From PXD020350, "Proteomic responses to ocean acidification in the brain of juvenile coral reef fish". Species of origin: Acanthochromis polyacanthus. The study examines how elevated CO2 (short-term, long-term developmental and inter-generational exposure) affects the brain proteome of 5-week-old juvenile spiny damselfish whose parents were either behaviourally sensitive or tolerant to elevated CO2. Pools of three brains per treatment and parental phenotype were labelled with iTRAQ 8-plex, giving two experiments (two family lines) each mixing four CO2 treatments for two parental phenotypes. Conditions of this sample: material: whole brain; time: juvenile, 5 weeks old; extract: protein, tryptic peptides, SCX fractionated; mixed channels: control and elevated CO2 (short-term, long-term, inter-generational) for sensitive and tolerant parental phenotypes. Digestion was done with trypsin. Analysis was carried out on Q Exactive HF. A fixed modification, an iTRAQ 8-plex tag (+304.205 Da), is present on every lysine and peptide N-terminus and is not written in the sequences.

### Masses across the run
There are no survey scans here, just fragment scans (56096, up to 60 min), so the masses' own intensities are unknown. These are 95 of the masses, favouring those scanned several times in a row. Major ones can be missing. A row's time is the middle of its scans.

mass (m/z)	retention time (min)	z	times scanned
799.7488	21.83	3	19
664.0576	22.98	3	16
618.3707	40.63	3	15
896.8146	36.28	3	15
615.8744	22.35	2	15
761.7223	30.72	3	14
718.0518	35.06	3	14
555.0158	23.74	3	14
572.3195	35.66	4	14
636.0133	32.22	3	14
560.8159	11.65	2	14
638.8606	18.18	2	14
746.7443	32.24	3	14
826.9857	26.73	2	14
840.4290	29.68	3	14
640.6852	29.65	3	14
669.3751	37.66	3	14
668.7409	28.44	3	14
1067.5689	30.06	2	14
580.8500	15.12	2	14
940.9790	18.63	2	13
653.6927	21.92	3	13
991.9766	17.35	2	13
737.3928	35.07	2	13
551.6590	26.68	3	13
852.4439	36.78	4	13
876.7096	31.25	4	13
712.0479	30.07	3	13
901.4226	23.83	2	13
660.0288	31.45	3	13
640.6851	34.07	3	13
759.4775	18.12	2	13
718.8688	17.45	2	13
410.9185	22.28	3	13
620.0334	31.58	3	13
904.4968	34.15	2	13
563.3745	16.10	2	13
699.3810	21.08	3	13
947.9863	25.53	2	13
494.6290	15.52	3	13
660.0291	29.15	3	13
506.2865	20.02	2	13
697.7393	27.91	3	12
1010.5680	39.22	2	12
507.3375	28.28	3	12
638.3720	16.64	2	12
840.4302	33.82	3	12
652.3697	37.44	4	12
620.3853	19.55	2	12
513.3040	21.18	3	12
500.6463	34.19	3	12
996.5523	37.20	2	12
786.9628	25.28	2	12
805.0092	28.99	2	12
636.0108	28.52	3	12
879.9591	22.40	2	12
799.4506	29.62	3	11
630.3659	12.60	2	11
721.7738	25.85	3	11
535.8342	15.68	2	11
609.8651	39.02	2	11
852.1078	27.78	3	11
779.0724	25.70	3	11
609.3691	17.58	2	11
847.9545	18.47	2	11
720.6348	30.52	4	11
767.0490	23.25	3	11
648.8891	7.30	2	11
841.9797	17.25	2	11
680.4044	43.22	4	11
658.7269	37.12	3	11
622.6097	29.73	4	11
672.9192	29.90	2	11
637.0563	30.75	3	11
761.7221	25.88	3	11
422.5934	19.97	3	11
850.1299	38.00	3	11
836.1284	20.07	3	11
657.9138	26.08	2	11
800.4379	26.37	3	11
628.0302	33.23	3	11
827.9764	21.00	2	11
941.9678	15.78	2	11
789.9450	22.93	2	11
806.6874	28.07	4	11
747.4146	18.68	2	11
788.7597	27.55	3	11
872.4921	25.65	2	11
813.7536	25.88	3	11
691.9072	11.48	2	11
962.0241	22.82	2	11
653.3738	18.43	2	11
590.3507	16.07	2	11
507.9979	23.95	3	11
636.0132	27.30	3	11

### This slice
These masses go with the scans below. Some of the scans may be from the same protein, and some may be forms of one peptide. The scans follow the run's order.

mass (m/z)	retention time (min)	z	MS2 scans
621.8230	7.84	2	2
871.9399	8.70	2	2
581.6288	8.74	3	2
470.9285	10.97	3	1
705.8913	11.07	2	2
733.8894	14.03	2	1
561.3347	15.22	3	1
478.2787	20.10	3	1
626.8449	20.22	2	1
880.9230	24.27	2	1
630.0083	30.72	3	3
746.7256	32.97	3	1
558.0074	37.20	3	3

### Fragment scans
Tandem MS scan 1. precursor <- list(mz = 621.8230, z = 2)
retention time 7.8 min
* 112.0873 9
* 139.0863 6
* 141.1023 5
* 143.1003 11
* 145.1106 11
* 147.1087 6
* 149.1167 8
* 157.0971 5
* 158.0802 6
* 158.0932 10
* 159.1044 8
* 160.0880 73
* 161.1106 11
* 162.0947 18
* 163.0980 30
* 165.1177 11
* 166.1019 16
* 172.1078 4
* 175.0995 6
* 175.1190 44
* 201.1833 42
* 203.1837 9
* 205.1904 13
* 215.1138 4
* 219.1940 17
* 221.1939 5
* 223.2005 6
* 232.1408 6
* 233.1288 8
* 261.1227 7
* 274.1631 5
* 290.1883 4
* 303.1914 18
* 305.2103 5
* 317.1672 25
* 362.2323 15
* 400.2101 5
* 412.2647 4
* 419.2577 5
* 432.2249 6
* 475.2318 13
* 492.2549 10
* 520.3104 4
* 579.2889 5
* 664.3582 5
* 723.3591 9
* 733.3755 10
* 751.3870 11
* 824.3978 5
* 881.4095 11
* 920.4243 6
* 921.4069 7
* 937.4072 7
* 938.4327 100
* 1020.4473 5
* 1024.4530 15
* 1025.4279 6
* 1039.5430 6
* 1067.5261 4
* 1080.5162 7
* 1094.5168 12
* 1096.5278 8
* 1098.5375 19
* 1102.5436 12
Peaks accounted for:
112.0873	Imm-R-NH3
158.0932	y1-NH3
175.1190	y1
215.1138	y2-NH3
232.1408	y2
305.2103	intact tag
362.2323	b1
419.2577	b2
475.2318	y4-NH3
492.2549	y4
520.3104	b3
579.2889	y5
664.3582	b5
733.3755	b6-H2O
751.3870	b6
824.3978	y8
881.4095	y9
Best match: GGTGSSPYGR
Estimated confidence: 99%
Lower-ranked matches: none found

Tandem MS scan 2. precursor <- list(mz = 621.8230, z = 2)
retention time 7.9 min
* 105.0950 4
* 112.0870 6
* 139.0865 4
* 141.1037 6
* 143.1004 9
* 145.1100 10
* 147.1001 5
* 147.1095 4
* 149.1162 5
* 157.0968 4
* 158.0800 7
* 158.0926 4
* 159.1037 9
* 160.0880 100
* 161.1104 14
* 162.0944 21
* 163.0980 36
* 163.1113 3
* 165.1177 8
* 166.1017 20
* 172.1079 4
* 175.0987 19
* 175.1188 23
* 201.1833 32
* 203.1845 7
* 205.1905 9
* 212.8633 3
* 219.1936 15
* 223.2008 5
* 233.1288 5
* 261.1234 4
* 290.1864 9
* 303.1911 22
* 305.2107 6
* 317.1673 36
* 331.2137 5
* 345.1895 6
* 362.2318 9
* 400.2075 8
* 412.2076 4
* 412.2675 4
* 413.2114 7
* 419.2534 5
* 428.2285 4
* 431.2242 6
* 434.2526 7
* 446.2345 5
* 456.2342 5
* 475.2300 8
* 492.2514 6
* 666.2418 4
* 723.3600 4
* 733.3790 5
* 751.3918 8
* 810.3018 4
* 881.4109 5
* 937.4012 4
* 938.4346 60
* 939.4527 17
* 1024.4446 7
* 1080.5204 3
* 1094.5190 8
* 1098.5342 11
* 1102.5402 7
Same precursor as scan 1 and at about the same time. Recurring here: scan 1's b1, b2, b6, y1, y4 and y9.
Peaks accounted for:
112.0870	Imm-R-NH3
158.0926	y1-NH3
175.1188	y1
305.2107	intact tag
362.2318	b1
419.2534	b2
475.2300	y4-NH3
492.2514	y4
733.3790	b6-H2O
751.3918	b6
881.4109	y9
Best match: GGTGSSPYGR
Estimated confidence: 90%
Lower-ranked matches: none found

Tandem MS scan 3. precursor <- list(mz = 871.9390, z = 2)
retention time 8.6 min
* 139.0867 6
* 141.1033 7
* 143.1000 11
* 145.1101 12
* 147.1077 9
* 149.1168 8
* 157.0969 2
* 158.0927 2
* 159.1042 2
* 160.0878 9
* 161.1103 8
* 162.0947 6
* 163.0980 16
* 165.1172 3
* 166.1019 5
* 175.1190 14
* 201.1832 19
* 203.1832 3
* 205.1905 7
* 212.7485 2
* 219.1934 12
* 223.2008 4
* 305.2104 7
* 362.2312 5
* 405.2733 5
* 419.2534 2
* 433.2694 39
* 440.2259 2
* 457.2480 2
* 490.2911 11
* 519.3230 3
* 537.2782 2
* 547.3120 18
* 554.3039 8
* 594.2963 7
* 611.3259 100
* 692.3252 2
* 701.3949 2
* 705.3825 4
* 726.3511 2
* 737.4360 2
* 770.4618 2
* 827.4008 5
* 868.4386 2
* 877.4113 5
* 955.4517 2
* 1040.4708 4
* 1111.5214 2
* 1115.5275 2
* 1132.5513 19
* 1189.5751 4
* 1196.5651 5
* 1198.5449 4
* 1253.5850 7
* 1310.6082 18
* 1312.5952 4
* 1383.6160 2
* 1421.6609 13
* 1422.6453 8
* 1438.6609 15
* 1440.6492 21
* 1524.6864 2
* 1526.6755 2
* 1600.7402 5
Peaks accounted for:
158.0927	y1-NH3
175.1190	y1
305.2104	intact tag
405.2733	a1
433.2694	b1
440.2259	y4-NH3
457.2480	y4
490.2911	b2
519.3230	a3
537.2782	y5-NH3
547.3120	b3
554.3039	y5
594.2963	y6-NH3
611.3259	y6
726.3511	y7
827.4008	y8
955.4517	y9
1115.5275	b9-NH3
1132.5513	b9
1189.5751	b10
1196.5651	y12
1253.5850	y13
1310.6082	y14
Best match: QGGPGSQTDGPPGQR
Estimated confidence: 99%
Lower-ranked matches: none found

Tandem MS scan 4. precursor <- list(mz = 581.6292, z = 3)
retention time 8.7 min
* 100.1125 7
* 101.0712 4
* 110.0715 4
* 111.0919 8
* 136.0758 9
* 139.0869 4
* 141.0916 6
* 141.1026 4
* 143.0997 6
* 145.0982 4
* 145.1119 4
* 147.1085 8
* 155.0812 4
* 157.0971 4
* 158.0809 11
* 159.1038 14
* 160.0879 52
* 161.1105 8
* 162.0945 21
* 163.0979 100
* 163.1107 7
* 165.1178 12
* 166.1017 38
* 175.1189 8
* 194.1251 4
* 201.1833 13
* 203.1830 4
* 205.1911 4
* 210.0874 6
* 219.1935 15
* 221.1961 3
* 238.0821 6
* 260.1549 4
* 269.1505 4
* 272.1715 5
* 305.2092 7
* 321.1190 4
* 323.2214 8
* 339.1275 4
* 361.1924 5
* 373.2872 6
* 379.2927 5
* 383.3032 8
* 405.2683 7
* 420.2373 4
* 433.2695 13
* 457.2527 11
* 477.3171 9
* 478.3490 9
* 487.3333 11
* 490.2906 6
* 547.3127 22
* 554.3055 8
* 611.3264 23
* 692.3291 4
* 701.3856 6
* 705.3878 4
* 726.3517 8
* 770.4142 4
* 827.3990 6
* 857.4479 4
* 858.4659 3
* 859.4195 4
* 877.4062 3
The same neutral mass as scan 3, at another charge and at about the same time. The peaks in common include scan 3's b2, b3, y1, y4, y5, y6, y7 and y8.
Peaks accounted for:
101.0712	Imm-Q
175.1189	y1
433.2695	b1
457.2527	y4
490.2906	b2
547.3127	b3
554.3055	y5
611.3264	y6
701.3856	b5
726.3517	y7
770.4142	b6-H2O
827.3990	y8
Best match: QGGPGSQTDGPPGQR
Estimated confidence: 99%
Lower-ranked matches: none found

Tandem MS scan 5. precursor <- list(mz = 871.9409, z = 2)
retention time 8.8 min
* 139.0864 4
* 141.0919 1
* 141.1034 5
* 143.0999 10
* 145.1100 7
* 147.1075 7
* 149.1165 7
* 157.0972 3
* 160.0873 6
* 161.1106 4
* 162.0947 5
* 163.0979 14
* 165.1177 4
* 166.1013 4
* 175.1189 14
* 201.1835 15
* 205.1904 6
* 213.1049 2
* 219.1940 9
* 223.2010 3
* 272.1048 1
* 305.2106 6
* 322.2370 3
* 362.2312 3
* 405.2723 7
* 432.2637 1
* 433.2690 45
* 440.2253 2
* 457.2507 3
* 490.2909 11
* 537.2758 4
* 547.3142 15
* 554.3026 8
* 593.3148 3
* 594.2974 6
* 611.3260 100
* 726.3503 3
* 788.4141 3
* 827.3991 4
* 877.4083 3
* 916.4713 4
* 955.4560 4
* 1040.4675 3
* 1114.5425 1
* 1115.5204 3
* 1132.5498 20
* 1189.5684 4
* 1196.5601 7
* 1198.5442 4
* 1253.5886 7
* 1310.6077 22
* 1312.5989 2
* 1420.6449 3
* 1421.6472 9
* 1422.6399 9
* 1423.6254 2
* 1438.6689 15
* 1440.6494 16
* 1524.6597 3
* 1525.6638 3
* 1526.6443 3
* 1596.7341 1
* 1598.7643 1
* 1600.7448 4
The same neutral mass as scan 4, in a different charge state and at about the same time. The peaks in common include that scan's b2, b3, y1, y4, y5, y6, y7 and y8.
Peaks accounted for:
175.1189	y1
305.2106	intact tag
405.2723	a1
433.2690	b1
440.2253	y4-NH3
457.2507	y4
490.2909	b2
537.2758	y5-NH3
547.3142	b3
554.3026	y5
594.2974	y6-NH3
611.3260	y6
726.3503	y7
788.4141	b6
827.3991	y8
916.4713	b7
955.4560	y9
1114.5425	b9-H2O
1115.5204	b9-NH3
1132.5498	b9
1189.5684	b10
1196.5601	y12
1253.5886	y13
1310.6077	y14
Best match: QGGPGSQTDGPPGQR
Estimated confidence: 99%
Lower-ranked matches: none found

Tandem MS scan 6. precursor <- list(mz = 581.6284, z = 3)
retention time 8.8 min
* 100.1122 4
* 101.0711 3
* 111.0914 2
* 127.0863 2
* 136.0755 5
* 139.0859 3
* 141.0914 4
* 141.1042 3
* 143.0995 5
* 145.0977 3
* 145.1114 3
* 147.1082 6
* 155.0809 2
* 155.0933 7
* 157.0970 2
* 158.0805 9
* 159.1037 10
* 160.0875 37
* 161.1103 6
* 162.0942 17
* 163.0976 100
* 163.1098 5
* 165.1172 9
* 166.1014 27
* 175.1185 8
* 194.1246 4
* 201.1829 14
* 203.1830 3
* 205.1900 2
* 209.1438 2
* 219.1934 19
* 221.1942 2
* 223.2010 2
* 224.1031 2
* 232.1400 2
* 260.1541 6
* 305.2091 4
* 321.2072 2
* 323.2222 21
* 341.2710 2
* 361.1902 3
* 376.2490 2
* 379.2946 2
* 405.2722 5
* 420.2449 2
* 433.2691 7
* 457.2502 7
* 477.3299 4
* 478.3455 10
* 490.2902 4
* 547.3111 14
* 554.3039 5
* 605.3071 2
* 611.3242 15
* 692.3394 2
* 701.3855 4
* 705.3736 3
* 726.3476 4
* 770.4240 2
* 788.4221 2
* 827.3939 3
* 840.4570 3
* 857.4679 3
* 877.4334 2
Same neutral mass as scan 3, at another charge and at about the same time. The peaks in common include scan 3's b2, b3, y1, y4, y5, y6, y7 and y8.
Peaks accounted for:
101.0711	Imm-Q
175.1185	y1
305.2091	intact tag
405.2722	a1
433.2691	b1
457.2502	y4
490.2902	b2
547.3111	b3
554.3039	y5
611.3242	y6
701.3855	b5
726.3476	y7
788.4221	b6
827.3939	y8
Best match: QGGPGSQTDGPPGQR
Estimated confidence: 99%
Lower-ranked matches: none found

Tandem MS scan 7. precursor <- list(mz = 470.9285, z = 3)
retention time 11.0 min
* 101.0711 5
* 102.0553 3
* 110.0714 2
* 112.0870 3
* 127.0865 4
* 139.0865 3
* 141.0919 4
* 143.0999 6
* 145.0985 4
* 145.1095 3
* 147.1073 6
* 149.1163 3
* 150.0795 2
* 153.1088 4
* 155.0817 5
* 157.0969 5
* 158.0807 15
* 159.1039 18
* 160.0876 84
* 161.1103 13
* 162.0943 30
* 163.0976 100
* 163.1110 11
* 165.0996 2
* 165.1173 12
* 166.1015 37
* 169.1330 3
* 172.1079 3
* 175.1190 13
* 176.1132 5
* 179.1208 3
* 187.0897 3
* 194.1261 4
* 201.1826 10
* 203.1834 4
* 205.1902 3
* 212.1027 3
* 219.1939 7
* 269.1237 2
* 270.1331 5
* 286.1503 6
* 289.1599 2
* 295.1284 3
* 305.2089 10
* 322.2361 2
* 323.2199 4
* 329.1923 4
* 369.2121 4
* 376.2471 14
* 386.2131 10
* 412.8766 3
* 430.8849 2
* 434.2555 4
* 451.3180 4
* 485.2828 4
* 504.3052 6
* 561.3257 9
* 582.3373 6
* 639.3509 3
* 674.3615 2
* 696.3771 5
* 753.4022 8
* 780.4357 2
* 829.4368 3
Peaks accounted for:
101.0711	Imm-Q
112.0870	Imm-R-NH3
165.0996	y3²⁺
175.1190	y1
305.2089	intact tag
329.1923	y3
376.2471	b1
386.2131	y4
485.2828	y5
504.3052	b2
561.3257	b3
582.3373	y6
639.3509	y7
696.3771	y8
753.4022	y9
829.4368	b7
Best match: AQGPGGGPVGPGR
Estimated confidence: 99%
Lower-ranked matches: none found

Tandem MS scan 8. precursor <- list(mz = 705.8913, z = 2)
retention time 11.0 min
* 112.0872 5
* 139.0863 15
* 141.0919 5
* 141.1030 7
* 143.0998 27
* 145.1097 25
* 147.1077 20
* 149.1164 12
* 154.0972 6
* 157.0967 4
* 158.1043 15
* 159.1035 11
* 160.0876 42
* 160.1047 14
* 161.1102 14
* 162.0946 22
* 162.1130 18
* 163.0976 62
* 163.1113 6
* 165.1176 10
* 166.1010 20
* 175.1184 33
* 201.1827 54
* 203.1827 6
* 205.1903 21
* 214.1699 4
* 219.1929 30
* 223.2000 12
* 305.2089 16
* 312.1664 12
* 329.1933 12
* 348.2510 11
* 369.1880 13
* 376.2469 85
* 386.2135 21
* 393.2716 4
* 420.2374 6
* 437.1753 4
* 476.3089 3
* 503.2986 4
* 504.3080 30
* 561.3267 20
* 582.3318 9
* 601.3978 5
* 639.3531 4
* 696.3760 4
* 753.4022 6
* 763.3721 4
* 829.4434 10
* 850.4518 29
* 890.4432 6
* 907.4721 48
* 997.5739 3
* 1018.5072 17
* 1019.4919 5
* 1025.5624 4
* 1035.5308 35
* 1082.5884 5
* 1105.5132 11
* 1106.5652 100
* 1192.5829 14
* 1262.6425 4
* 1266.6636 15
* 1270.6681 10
The same neutral mass as scan 7, in a different charge state and at about the same time. Recurring here: scan 7's b7, y1, y3, y4, y6, y7, y8 and y9.
Peaks accounted for:
112.0872	Imm-R-NH3
175.1184	y1
312.1664	y3-NH3
329.1933	y3
348.2510	a1
369.1880	y4-NH3
376.2469	b1
386.2135	y4
476.3089	a2
504.3080	b2
561.3267	b3
582.3318	y6
639.3531	y7
696.3760	y8
753.4022	y9
829.4434	b7
850.4518	y10
890.4432	y11-NH3
907.4721	y11
997.5739	a9
1018.5072	y12-NH3
1025.5624	b9
1035.5308	y12
1082.5884	b10
Best match: AQGPGGGPVGPGR
Estimated confidence: 99%
Lower-ranked matches: none found

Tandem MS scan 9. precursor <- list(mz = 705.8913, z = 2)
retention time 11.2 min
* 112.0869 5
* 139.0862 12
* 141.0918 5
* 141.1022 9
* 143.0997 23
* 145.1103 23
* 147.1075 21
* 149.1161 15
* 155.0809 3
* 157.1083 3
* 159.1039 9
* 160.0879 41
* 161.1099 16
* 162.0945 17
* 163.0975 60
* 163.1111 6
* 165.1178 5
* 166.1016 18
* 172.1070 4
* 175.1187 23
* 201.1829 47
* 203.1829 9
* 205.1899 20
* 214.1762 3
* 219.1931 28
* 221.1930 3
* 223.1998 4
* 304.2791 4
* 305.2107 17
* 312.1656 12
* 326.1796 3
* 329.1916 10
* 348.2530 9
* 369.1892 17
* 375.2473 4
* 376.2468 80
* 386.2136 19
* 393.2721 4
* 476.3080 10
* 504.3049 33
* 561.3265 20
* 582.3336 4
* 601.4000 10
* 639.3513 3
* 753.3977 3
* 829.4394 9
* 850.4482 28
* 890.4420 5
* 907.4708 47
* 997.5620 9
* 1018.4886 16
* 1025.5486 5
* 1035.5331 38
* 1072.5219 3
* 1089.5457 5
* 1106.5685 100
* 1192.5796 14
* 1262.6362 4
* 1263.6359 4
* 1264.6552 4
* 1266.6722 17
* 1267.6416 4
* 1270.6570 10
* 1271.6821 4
Same precursor as scan 8 and at about the same time. Shared peaks include scan 8's y3, y4, y6, y7, y9, y10, y11 and y12.
Peaks accounted for:
112.0869	Imm-R-NH3
157.1083	y1-H2O
175.1187	y1
305.2107	intact tag
312.1656	y3-NH3
329.1916	y3
348.2530	a1
369.1892	y4-NH3
376.2468	b1
386.2136	y4
476.3080	a2
504.3049	b2
561.3265	b3
582.3336	y6
639.3513	y7
753.3977	y9
829.4394	b7
850.4482	y10
890.4420	y11-NH3
907.4708	y11
997.5620	a9
1018.4886	y12-NH3
1025.5486	b9
1035.5331	y12
Best match: AQGPGGGPVGPGR
Estimated confidence: 99%
Lower-ranked matches: none found

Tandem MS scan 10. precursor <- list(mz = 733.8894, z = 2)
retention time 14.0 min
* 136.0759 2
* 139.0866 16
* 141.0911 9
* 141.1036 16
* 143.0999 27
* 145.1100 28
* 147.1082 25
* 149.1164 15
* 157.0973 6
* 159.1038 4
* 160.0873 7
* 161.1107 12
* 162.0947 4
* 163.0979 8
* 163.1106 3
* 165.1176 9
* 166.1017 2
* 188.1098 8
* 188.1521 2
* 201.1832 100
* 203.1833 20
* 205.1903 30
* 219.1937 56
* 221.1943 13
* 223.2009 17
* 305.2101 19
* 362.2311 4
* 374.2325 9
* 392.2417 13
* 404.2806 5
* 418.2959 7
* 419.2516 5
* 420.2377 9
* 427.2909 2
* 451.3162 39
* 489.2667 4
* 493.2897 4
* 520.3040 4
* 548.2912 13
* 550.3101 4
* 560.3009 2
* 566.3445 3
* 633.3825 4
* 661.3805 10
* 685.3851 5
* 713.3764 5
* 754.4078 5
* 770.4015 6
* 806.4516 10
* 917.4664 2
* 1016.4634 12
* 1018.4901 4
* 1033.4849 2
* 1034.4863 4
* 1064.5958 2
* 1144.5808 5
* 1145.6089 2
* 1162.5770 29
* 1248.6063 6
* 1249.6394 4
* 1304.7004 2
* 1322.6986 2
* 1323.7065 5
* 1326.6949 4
Peaks accounted for:
136.0759	Imm-Y
305.2101	intact tag
392.2417	b1
451.3162	y1
493.2897	b2
550.3101	b3
566.3445	y2
713.3764	b4
754.4078	y4
770.4015	b5
917.4664	y5
1016.4634	b7
Best match: STGYGMDK
Estimated confidence: 90%
Lower-ranked matches: none found

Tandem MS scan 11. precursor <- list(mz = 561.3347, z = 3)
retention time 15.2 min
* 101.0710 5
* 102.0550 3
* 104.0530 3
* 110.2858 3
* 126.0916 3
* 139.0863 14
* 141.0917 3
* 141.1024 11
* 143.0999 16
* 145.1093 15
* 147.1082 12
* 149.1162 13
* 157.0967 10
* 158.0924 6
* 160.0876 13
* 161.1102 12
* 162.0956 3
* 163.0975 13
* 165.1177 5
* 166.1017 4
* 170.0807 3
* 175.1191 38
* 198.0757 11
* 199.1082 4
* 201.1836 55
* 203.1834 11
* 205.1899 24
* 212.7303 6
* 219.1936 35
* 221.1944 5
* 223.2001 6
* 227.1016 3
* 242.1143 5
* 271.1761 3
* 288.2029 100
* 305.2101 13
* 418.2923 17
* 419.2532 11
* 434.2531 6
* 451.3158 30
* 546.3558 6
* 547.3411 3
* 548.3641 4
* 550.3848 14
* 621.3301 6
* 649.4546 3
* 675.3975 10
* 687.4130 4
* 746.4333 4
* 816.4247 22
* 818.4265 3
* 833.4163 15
Peaks accounted for: no assignments
Best match: no peptide assigned

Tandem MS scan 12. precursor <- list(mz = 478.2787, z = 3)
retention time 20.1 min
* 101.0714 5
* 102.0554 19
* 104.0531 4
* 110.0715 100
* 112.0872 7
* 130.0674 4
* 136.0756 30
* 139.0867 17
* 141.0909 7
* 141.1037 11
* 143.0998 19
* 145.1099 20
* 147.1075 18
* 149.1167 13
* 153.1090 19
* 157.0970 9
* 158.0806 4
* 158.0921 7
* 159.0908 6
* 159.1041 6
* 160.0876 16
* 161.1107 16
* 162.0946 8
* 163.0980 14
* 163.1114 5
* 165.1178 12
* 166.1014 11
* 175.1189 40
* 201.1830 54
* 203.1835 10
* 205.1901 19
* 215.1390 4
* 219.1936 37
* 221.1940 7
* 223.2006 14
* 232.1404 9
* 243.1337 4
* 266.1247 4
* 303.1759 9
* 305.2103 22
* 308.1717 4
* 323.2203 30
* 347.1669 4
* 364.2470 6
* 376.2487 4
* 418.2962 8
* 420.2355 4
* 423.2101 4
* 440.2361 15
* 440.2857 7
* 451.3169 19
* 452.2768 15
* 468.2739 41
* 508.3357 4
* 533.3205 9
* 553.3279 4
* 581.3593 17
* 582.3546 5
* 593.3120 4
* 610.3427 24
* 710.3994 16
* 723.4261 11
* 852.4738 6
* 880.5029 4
Peaks accounted for:
101.0714	Imm-Q
102.0554	Imm-E
110.0715	Imm-H
112.0872	Imm-R-NH3
136.0756	Imm-Y
158.0921	y1-NH3
175.1189	y1
303.1759	y2
305.2103	intact tag
308.1717	internal-GIH
423.2101	y3-NH3
440.2361	y3
440.2857	a1
468.2739	b1
553.3279	y4
581.3593	b2
593.3120	y5-NH3
610.3427	y5
710.3994	b3
723.4261	y6
852.4738	y7
880.5029	b5
Best match: YLELGIHQR
Estimated confidence: 99%
Lower-ranked matches: none found

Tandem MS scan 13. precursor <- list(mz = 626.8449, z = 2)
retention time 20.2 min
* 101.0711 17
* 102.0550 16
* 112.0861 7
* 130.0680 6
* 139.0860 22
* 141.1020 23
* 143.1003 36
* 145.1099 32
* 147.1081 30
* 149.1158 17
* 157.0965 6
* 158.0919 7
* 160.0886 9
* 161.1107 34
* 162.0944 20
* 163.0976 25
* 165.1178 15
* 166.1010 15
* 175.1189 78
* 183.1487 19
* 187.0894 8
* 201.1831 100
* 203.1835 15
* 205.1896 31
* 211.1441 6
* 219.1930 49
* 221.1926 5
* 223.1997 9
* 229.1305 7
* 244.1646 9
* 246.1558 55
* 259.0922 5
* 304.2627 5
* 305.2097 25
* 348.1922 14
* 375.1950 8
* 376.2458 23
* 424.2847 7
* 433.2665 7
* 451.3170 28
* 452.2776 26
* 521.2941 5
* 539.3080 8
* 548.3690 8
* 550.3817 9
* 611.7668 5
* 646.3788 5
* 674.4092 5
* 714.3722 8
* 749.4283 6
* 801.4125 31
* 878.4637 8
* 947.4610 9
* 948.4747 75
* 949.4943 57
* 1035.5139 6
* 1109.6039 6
Peaks accounted for:
102.0550	Imm-E
112.0861	Imm-R-NH3
158.0919	y1-NH3
175.1189	y1
229.1305	y2-NH3
246.1558	y2
305.2097	intact tag
375.1950	y3
424.2847	a1
452.2776	b1
521.2941	b2-H2O
539.3080	b2
714.3722	y6
801.4125	y7
Best match: FSPIEEAR
Estimated confidence: 98%
Lower-ranked matches: none found

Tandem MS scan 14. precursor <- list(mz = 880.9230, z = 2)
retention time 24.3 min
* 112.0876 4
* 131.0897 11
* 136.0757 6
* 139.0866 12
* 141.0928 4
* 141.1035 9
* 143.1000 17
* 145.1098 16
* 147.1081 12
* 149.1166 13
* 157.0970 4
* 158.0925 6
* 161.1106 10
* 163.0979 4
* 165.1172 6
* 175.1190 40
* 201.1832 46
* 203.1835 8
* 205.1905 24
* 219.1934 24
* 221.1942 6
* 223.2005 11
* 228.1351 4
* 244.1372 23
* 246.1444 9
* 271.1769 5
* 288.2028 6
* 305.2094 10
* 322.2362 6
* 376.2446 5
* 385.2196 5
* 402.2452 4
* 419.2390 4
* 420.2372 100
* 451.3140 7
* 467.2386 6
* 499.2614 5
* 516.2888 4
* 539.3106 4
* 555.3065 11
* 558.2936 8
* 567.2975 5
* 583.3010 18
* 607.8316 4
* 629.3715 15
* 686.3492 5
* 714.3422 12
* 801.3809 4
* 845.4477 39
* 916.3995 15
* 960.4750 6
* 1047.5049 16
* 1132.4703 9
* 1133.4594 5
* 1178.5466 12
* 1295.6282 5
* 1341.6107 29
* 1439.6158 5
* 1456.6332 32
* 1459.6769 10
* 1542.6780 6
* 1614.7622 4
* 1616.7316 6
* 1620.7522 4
Peaks accounted for:
112.0876	Imm-R-NH3
136.0757	Imm-Y
158.0925	y1-NH3
175.1190	y1
228.1351	internal-LN
271.1769	y2-NH3
288.2028	y2
385.2196	y3-NH3
402.2452	y3
420.2372	b1
499.2614	y4-NH3
516.2888	y4
555.3065	a2
583.3010	b2
629.3715	y5
686.3492	a3
714.3422	b3
801.3809	b4
845.4477	y7
916.3995	b5
960.4750	y8
1047.5049	y9
1132.4703	b7
1178.5466	y10
1341.6107	y11
Best match: DYMSDSELNNLR
Estimated confidence: 99%
Lower-ranked matches: none found

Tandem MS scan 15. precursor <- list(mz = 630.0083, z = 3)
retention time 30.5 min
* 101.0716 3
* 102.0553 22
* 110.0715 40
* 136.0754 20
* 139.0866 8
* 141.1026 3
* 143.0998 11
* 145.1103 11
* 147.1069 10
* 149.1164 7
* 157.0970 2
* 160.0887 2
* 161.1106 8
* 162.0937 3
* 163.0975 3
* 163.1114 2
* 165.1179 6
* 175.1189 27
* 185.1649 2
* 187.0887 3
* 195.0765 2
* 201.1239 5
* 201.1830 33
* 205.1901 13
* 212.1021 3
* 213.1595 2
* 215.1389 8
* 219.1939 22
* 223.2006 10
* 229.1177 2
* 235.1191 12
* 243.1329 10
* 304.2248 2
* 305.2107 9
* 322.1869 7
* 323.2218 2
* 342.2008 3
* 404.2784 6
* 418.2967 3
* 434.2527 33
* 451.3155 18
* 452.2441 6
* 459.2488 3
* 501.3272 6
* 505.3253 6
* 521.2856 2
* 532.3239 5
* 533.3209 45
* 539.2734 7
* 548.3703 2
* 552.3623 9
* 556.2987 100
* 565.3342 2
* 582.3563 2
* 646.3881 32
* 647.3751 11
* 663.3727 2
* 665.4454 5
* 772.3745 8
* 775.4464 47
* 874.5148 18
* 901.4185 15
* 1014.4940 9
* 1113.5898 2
Peaks accounted for:
102.0553	Imm-E
110.0715	Imm-H
175.1189	y1
185.1649	internal-VI-CO
201.1239	internal-EV-CO
213.1595	internal-VI
215.1389	internal-IE-CO
229.1177	internal-EV
235.1191	internal-PH
243.1329	internal-IE
305.2107	intact tag
322.1869	y2
342.2008	internal-VIE
434.2527	b1
459.2488	y3
505.3253	a2
533.3209	b2
539.2734	y4-NH3
556.2987	y4
772.3745	y6
775.4464	b4
874.5148	b5
901.4185	y7
1014.4940	y8
1113.5898	y9
Best match: EVIEVLETDPHFR
Estimated confidence: 99%
Lower-ranked matches: none found

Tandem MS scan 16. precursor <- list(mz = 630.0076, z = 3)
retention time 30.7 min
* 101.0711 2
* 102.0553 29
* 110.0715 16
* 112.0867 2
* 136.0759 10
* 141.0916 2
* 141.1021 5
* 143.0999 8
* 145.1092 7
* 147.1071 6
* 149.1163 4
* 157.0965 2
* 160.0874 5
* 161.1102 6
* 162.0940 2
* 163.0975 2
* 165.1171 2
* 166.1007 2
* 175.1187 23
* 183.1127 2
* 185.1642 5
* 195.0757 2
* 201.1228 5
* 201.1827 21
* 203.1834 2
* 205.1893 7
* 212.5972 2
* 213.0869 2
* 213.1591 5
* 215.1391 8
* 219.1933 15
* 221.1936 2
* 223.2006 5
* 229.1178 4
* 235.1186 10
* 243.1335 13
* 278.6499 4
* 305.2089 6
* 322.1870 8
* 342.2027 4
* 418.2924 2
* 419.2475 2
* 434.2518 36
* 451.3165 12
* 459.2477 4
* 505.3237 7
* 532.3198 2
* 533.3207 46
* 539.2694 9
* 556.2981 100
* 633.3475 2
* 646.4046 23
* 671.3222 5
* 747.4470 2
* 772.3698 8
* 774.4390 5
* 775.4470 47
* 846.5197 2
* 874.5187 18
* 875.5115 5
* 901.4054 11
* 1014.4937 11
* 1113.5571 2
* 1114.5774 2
Same precursor as scan 15 and at about the same time. Shared peaks include scan 15's b5, y1, y2, y3, y4, y6, y7 and y8.
Peaks accounted for:
102.0553	Imm-E
110.0715	Imm-H
112.0867	Imm-R-NH3
175.1187	y1
185.1642	internal-VI-CO
201.1228	internal-EV-CO
213.0869	internal-DP
213.1591	internal-VI
215.1391	internal-IE-CO
229.1178	internal-EV
235.1186	internal-PH
243.1335	internal-IE
278.6499	y4²⁺
305.2089	intact tag
322.1870	y2
342.2027	internal-VIE
434.2518	b1
459.2477	y3
505.3237	a2
533.3207	b2
539.2694	y4-NH3
556.2981	y4
646.4046	b3
671.3222	y5
747.4470	a4
772.3698	y6
775.4470	b4
846.5197	a5
874.5187	b5
901.4054	y7
1014.4937	y8
1113.5571	y9
Best match: EVIEVLETDPHFR
Estimated confidence: 99%
Lower-ranked matches: none found

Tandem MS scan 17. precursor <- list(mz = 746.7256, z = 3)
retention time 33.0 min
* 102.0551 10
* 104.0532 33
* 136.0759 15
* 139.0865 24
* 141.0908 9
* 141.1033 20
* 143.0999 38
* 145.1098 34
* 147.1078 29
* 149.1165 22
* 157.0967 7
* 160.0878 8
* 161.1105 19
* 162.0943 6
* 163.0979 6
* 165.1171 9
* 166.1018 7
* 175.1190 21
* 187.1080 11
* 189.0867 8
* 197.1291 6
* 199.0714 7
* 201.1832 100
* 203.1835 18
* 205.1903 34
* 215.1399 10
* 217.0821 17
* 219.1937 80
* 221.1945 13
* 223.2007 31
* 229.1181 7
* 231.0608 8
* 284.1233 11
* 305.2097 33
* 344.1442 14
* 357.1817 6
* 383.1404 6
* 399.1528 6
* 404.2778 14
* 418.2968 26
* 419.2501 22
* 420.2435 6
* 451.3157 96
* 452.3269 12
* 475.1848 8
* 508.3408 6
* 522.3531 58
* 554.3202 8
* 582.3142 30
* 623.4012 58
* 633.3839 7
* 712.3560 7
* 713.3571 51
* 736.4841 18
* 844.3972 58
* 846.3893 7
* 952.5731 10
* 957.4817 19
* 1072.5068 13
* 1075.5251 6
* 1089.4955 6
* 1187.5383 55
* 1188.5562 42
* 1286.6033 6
Peaks accounted for:
102.0551	Imm-E
104.0532	Imm-M
136.0759	Imm-Y
305.2097	intact tag
344.1442	internal-IDD
419.2501	b1
451.3157	y1
475.1848	internal-MIDD
522.3531	y2
554.3202	a2
582.3142	b2
623.4012	y3
713.3571	b3
736.4841	y4
844.3972	b4
957.4817	b5
1072.5068	b6
1187.5383	b7
1286.6033	b8
Best match: NYMMIDDVSELTAK
Estimated confidence: 99%
Lower-ranked matches: none found

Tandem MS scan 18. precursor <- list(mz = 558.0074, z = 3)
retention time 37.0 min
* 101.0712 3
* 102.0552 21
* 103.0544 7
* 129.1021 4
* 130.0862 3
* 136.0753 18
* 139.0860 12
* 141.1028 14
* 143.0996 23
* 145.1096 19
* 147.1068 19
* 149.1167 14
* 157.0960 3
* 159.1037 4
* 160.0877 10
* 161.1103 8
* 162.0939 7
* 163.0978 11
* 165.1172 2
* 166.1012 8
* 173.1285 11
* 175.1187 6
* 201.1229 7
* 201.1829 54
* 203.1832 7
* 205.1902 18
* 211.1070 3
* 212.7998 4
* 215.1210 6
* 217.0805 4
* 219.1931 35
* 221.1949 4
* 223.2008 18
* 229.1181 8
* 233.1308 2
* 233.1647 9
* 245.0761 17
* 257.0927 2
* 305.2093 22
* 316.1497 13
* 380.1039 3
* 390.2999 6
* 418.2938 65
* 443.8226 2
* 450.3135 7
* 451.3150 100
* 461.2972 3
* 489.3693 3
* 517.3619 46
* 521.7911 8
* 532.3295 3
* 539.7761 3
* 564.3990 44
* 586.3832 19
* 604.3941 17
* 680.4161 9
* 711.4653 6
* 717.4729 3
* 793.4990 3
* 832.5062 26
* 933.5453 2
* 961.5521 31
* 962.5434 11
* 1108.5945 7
Peaks accounted for:
102.0552	Imm-E
173.1285	internal-SL-CO
201.1229	internal-SL
217.0805	internal-DE-CO
229.1181	internal-LD
245.0761	internal-DE
305.2093	intact tag
316.1497	internal-SLD
390.2999	a1
418.2938	b1
451.3150	y1
489.3693	a2
517.3619	b2
564.3990	y2
586.3832	b3-H2O
604.3941	b3
711.4653	y3
717.4729	b4
832.5062	b5
933.5453	a6
961.5521	b6
Best match: LVSLDEFLK
Estimated confidence: 99%
Lower-ranked matches: none found

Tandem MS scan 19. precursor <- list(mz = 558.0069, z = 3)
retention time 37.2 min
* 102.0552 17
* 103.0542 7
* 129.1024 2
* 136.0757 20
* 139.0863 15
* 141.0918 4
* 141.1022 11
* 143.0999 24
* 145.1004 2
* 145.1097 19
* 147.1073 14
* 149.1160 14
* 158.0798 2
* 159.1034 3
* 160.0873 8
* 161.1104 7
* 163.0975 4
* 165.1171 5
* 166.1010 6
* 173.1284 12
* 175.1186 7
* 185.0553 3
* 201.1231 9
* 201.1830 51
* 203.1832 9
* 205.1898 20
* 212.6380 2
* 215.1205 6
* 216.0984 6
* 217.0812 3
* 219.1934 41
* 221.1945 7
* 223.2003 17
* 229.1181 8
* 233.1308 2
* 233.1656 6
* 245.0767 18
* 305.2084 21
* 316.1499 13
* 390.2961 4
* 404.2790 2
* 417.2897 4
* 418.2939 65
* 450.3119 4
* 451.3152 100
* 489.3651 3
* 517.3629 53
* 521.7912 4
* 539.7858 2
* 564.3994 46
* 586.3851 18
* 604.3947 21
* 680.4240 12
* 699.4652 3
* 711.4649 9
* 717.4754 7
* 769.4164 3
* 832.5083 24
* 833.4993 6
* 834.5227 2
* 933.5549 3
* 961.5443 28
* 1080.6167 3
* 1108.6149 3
Same precursor as scan 18 and at about the same time. The peaks in common include that scan's b2, b3, b4, b5, b6, y1, y2 and y3.
Peaks accounted for:
102.0552	Imm-E
173.1284	internal-SL-CO
201.1231	internal-SL
217.0812	internal-DE-CO
229.1181	internal-LD
245.0767	internal-DE
305.2084	intact tag
316.1499	internal-SLD
390.2961	a1
418.2939	b1
451.3152	y1
489.3651	a2
517.3629	b2
564.3994	y2
586.3851	b3-H2O
604.3947	b3
699.4652	b4-H2O
711.4649	y3
717.4754	b4
832.5083	b5
933.5549	a6
961.5443	b6
1080.6167	a7
1108.6149	b7
Best match: LVSLDEFLK
Estimated confidence: 99%
Lower-ranked matches: none found

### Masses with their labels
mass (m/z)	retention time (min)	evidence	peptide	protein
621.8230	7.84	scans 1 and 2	GGTGSSPYGR	BSN
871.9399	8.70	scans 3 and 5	QGGPGSQTDGPPGQR	BSN
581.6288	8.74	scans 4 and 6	QGGPGSQTDGPPGQR	BSN
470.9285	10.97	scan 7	AQGPGGGPVGPGR	BSN
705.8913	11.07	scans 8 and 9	AQGPGGGPVGPGR	BSN
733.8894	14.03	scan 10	STGYGMDK	BSN
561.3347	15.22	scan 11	unassigned	-
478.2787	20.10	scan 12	YLELGIHQR	BSN
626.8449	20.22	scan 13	FSPIEEAR	BSN
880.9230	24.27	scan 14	DYMSDSELNNLR	BSN
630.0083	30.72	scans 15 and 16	EVIEVLETDPHFR	Nucleobindin-1 (A0A3Q1GE63)
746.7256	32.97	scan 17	NYMMIDDVSELTAK	BSN
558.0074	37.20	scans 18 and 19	LVSLDEFLK	Nucleobindin-1 (A0A3Q1GE63)

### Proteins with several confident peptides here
- Scans 1, 2, 3, 4, 5, 6, 7, 8, 9, 10, 12, 13, 14 and 17: 8 peptides of Bassoon presynaptic cytomatrix protein (BSN, A0A3Q1G4I4). These scans cover residues 2773-2781, 2805-2816, 3012-3025, 3058-3067, 3163-3170, 3241-3248 and 3509-3536 of its 3661 residues.
- Scans 15, 16, 18 and 19: 2 peptides of Nucleobindin-1 (A0A3Q1GE63). These scans cover residues 55-67 and 309-317 of its 455 residues.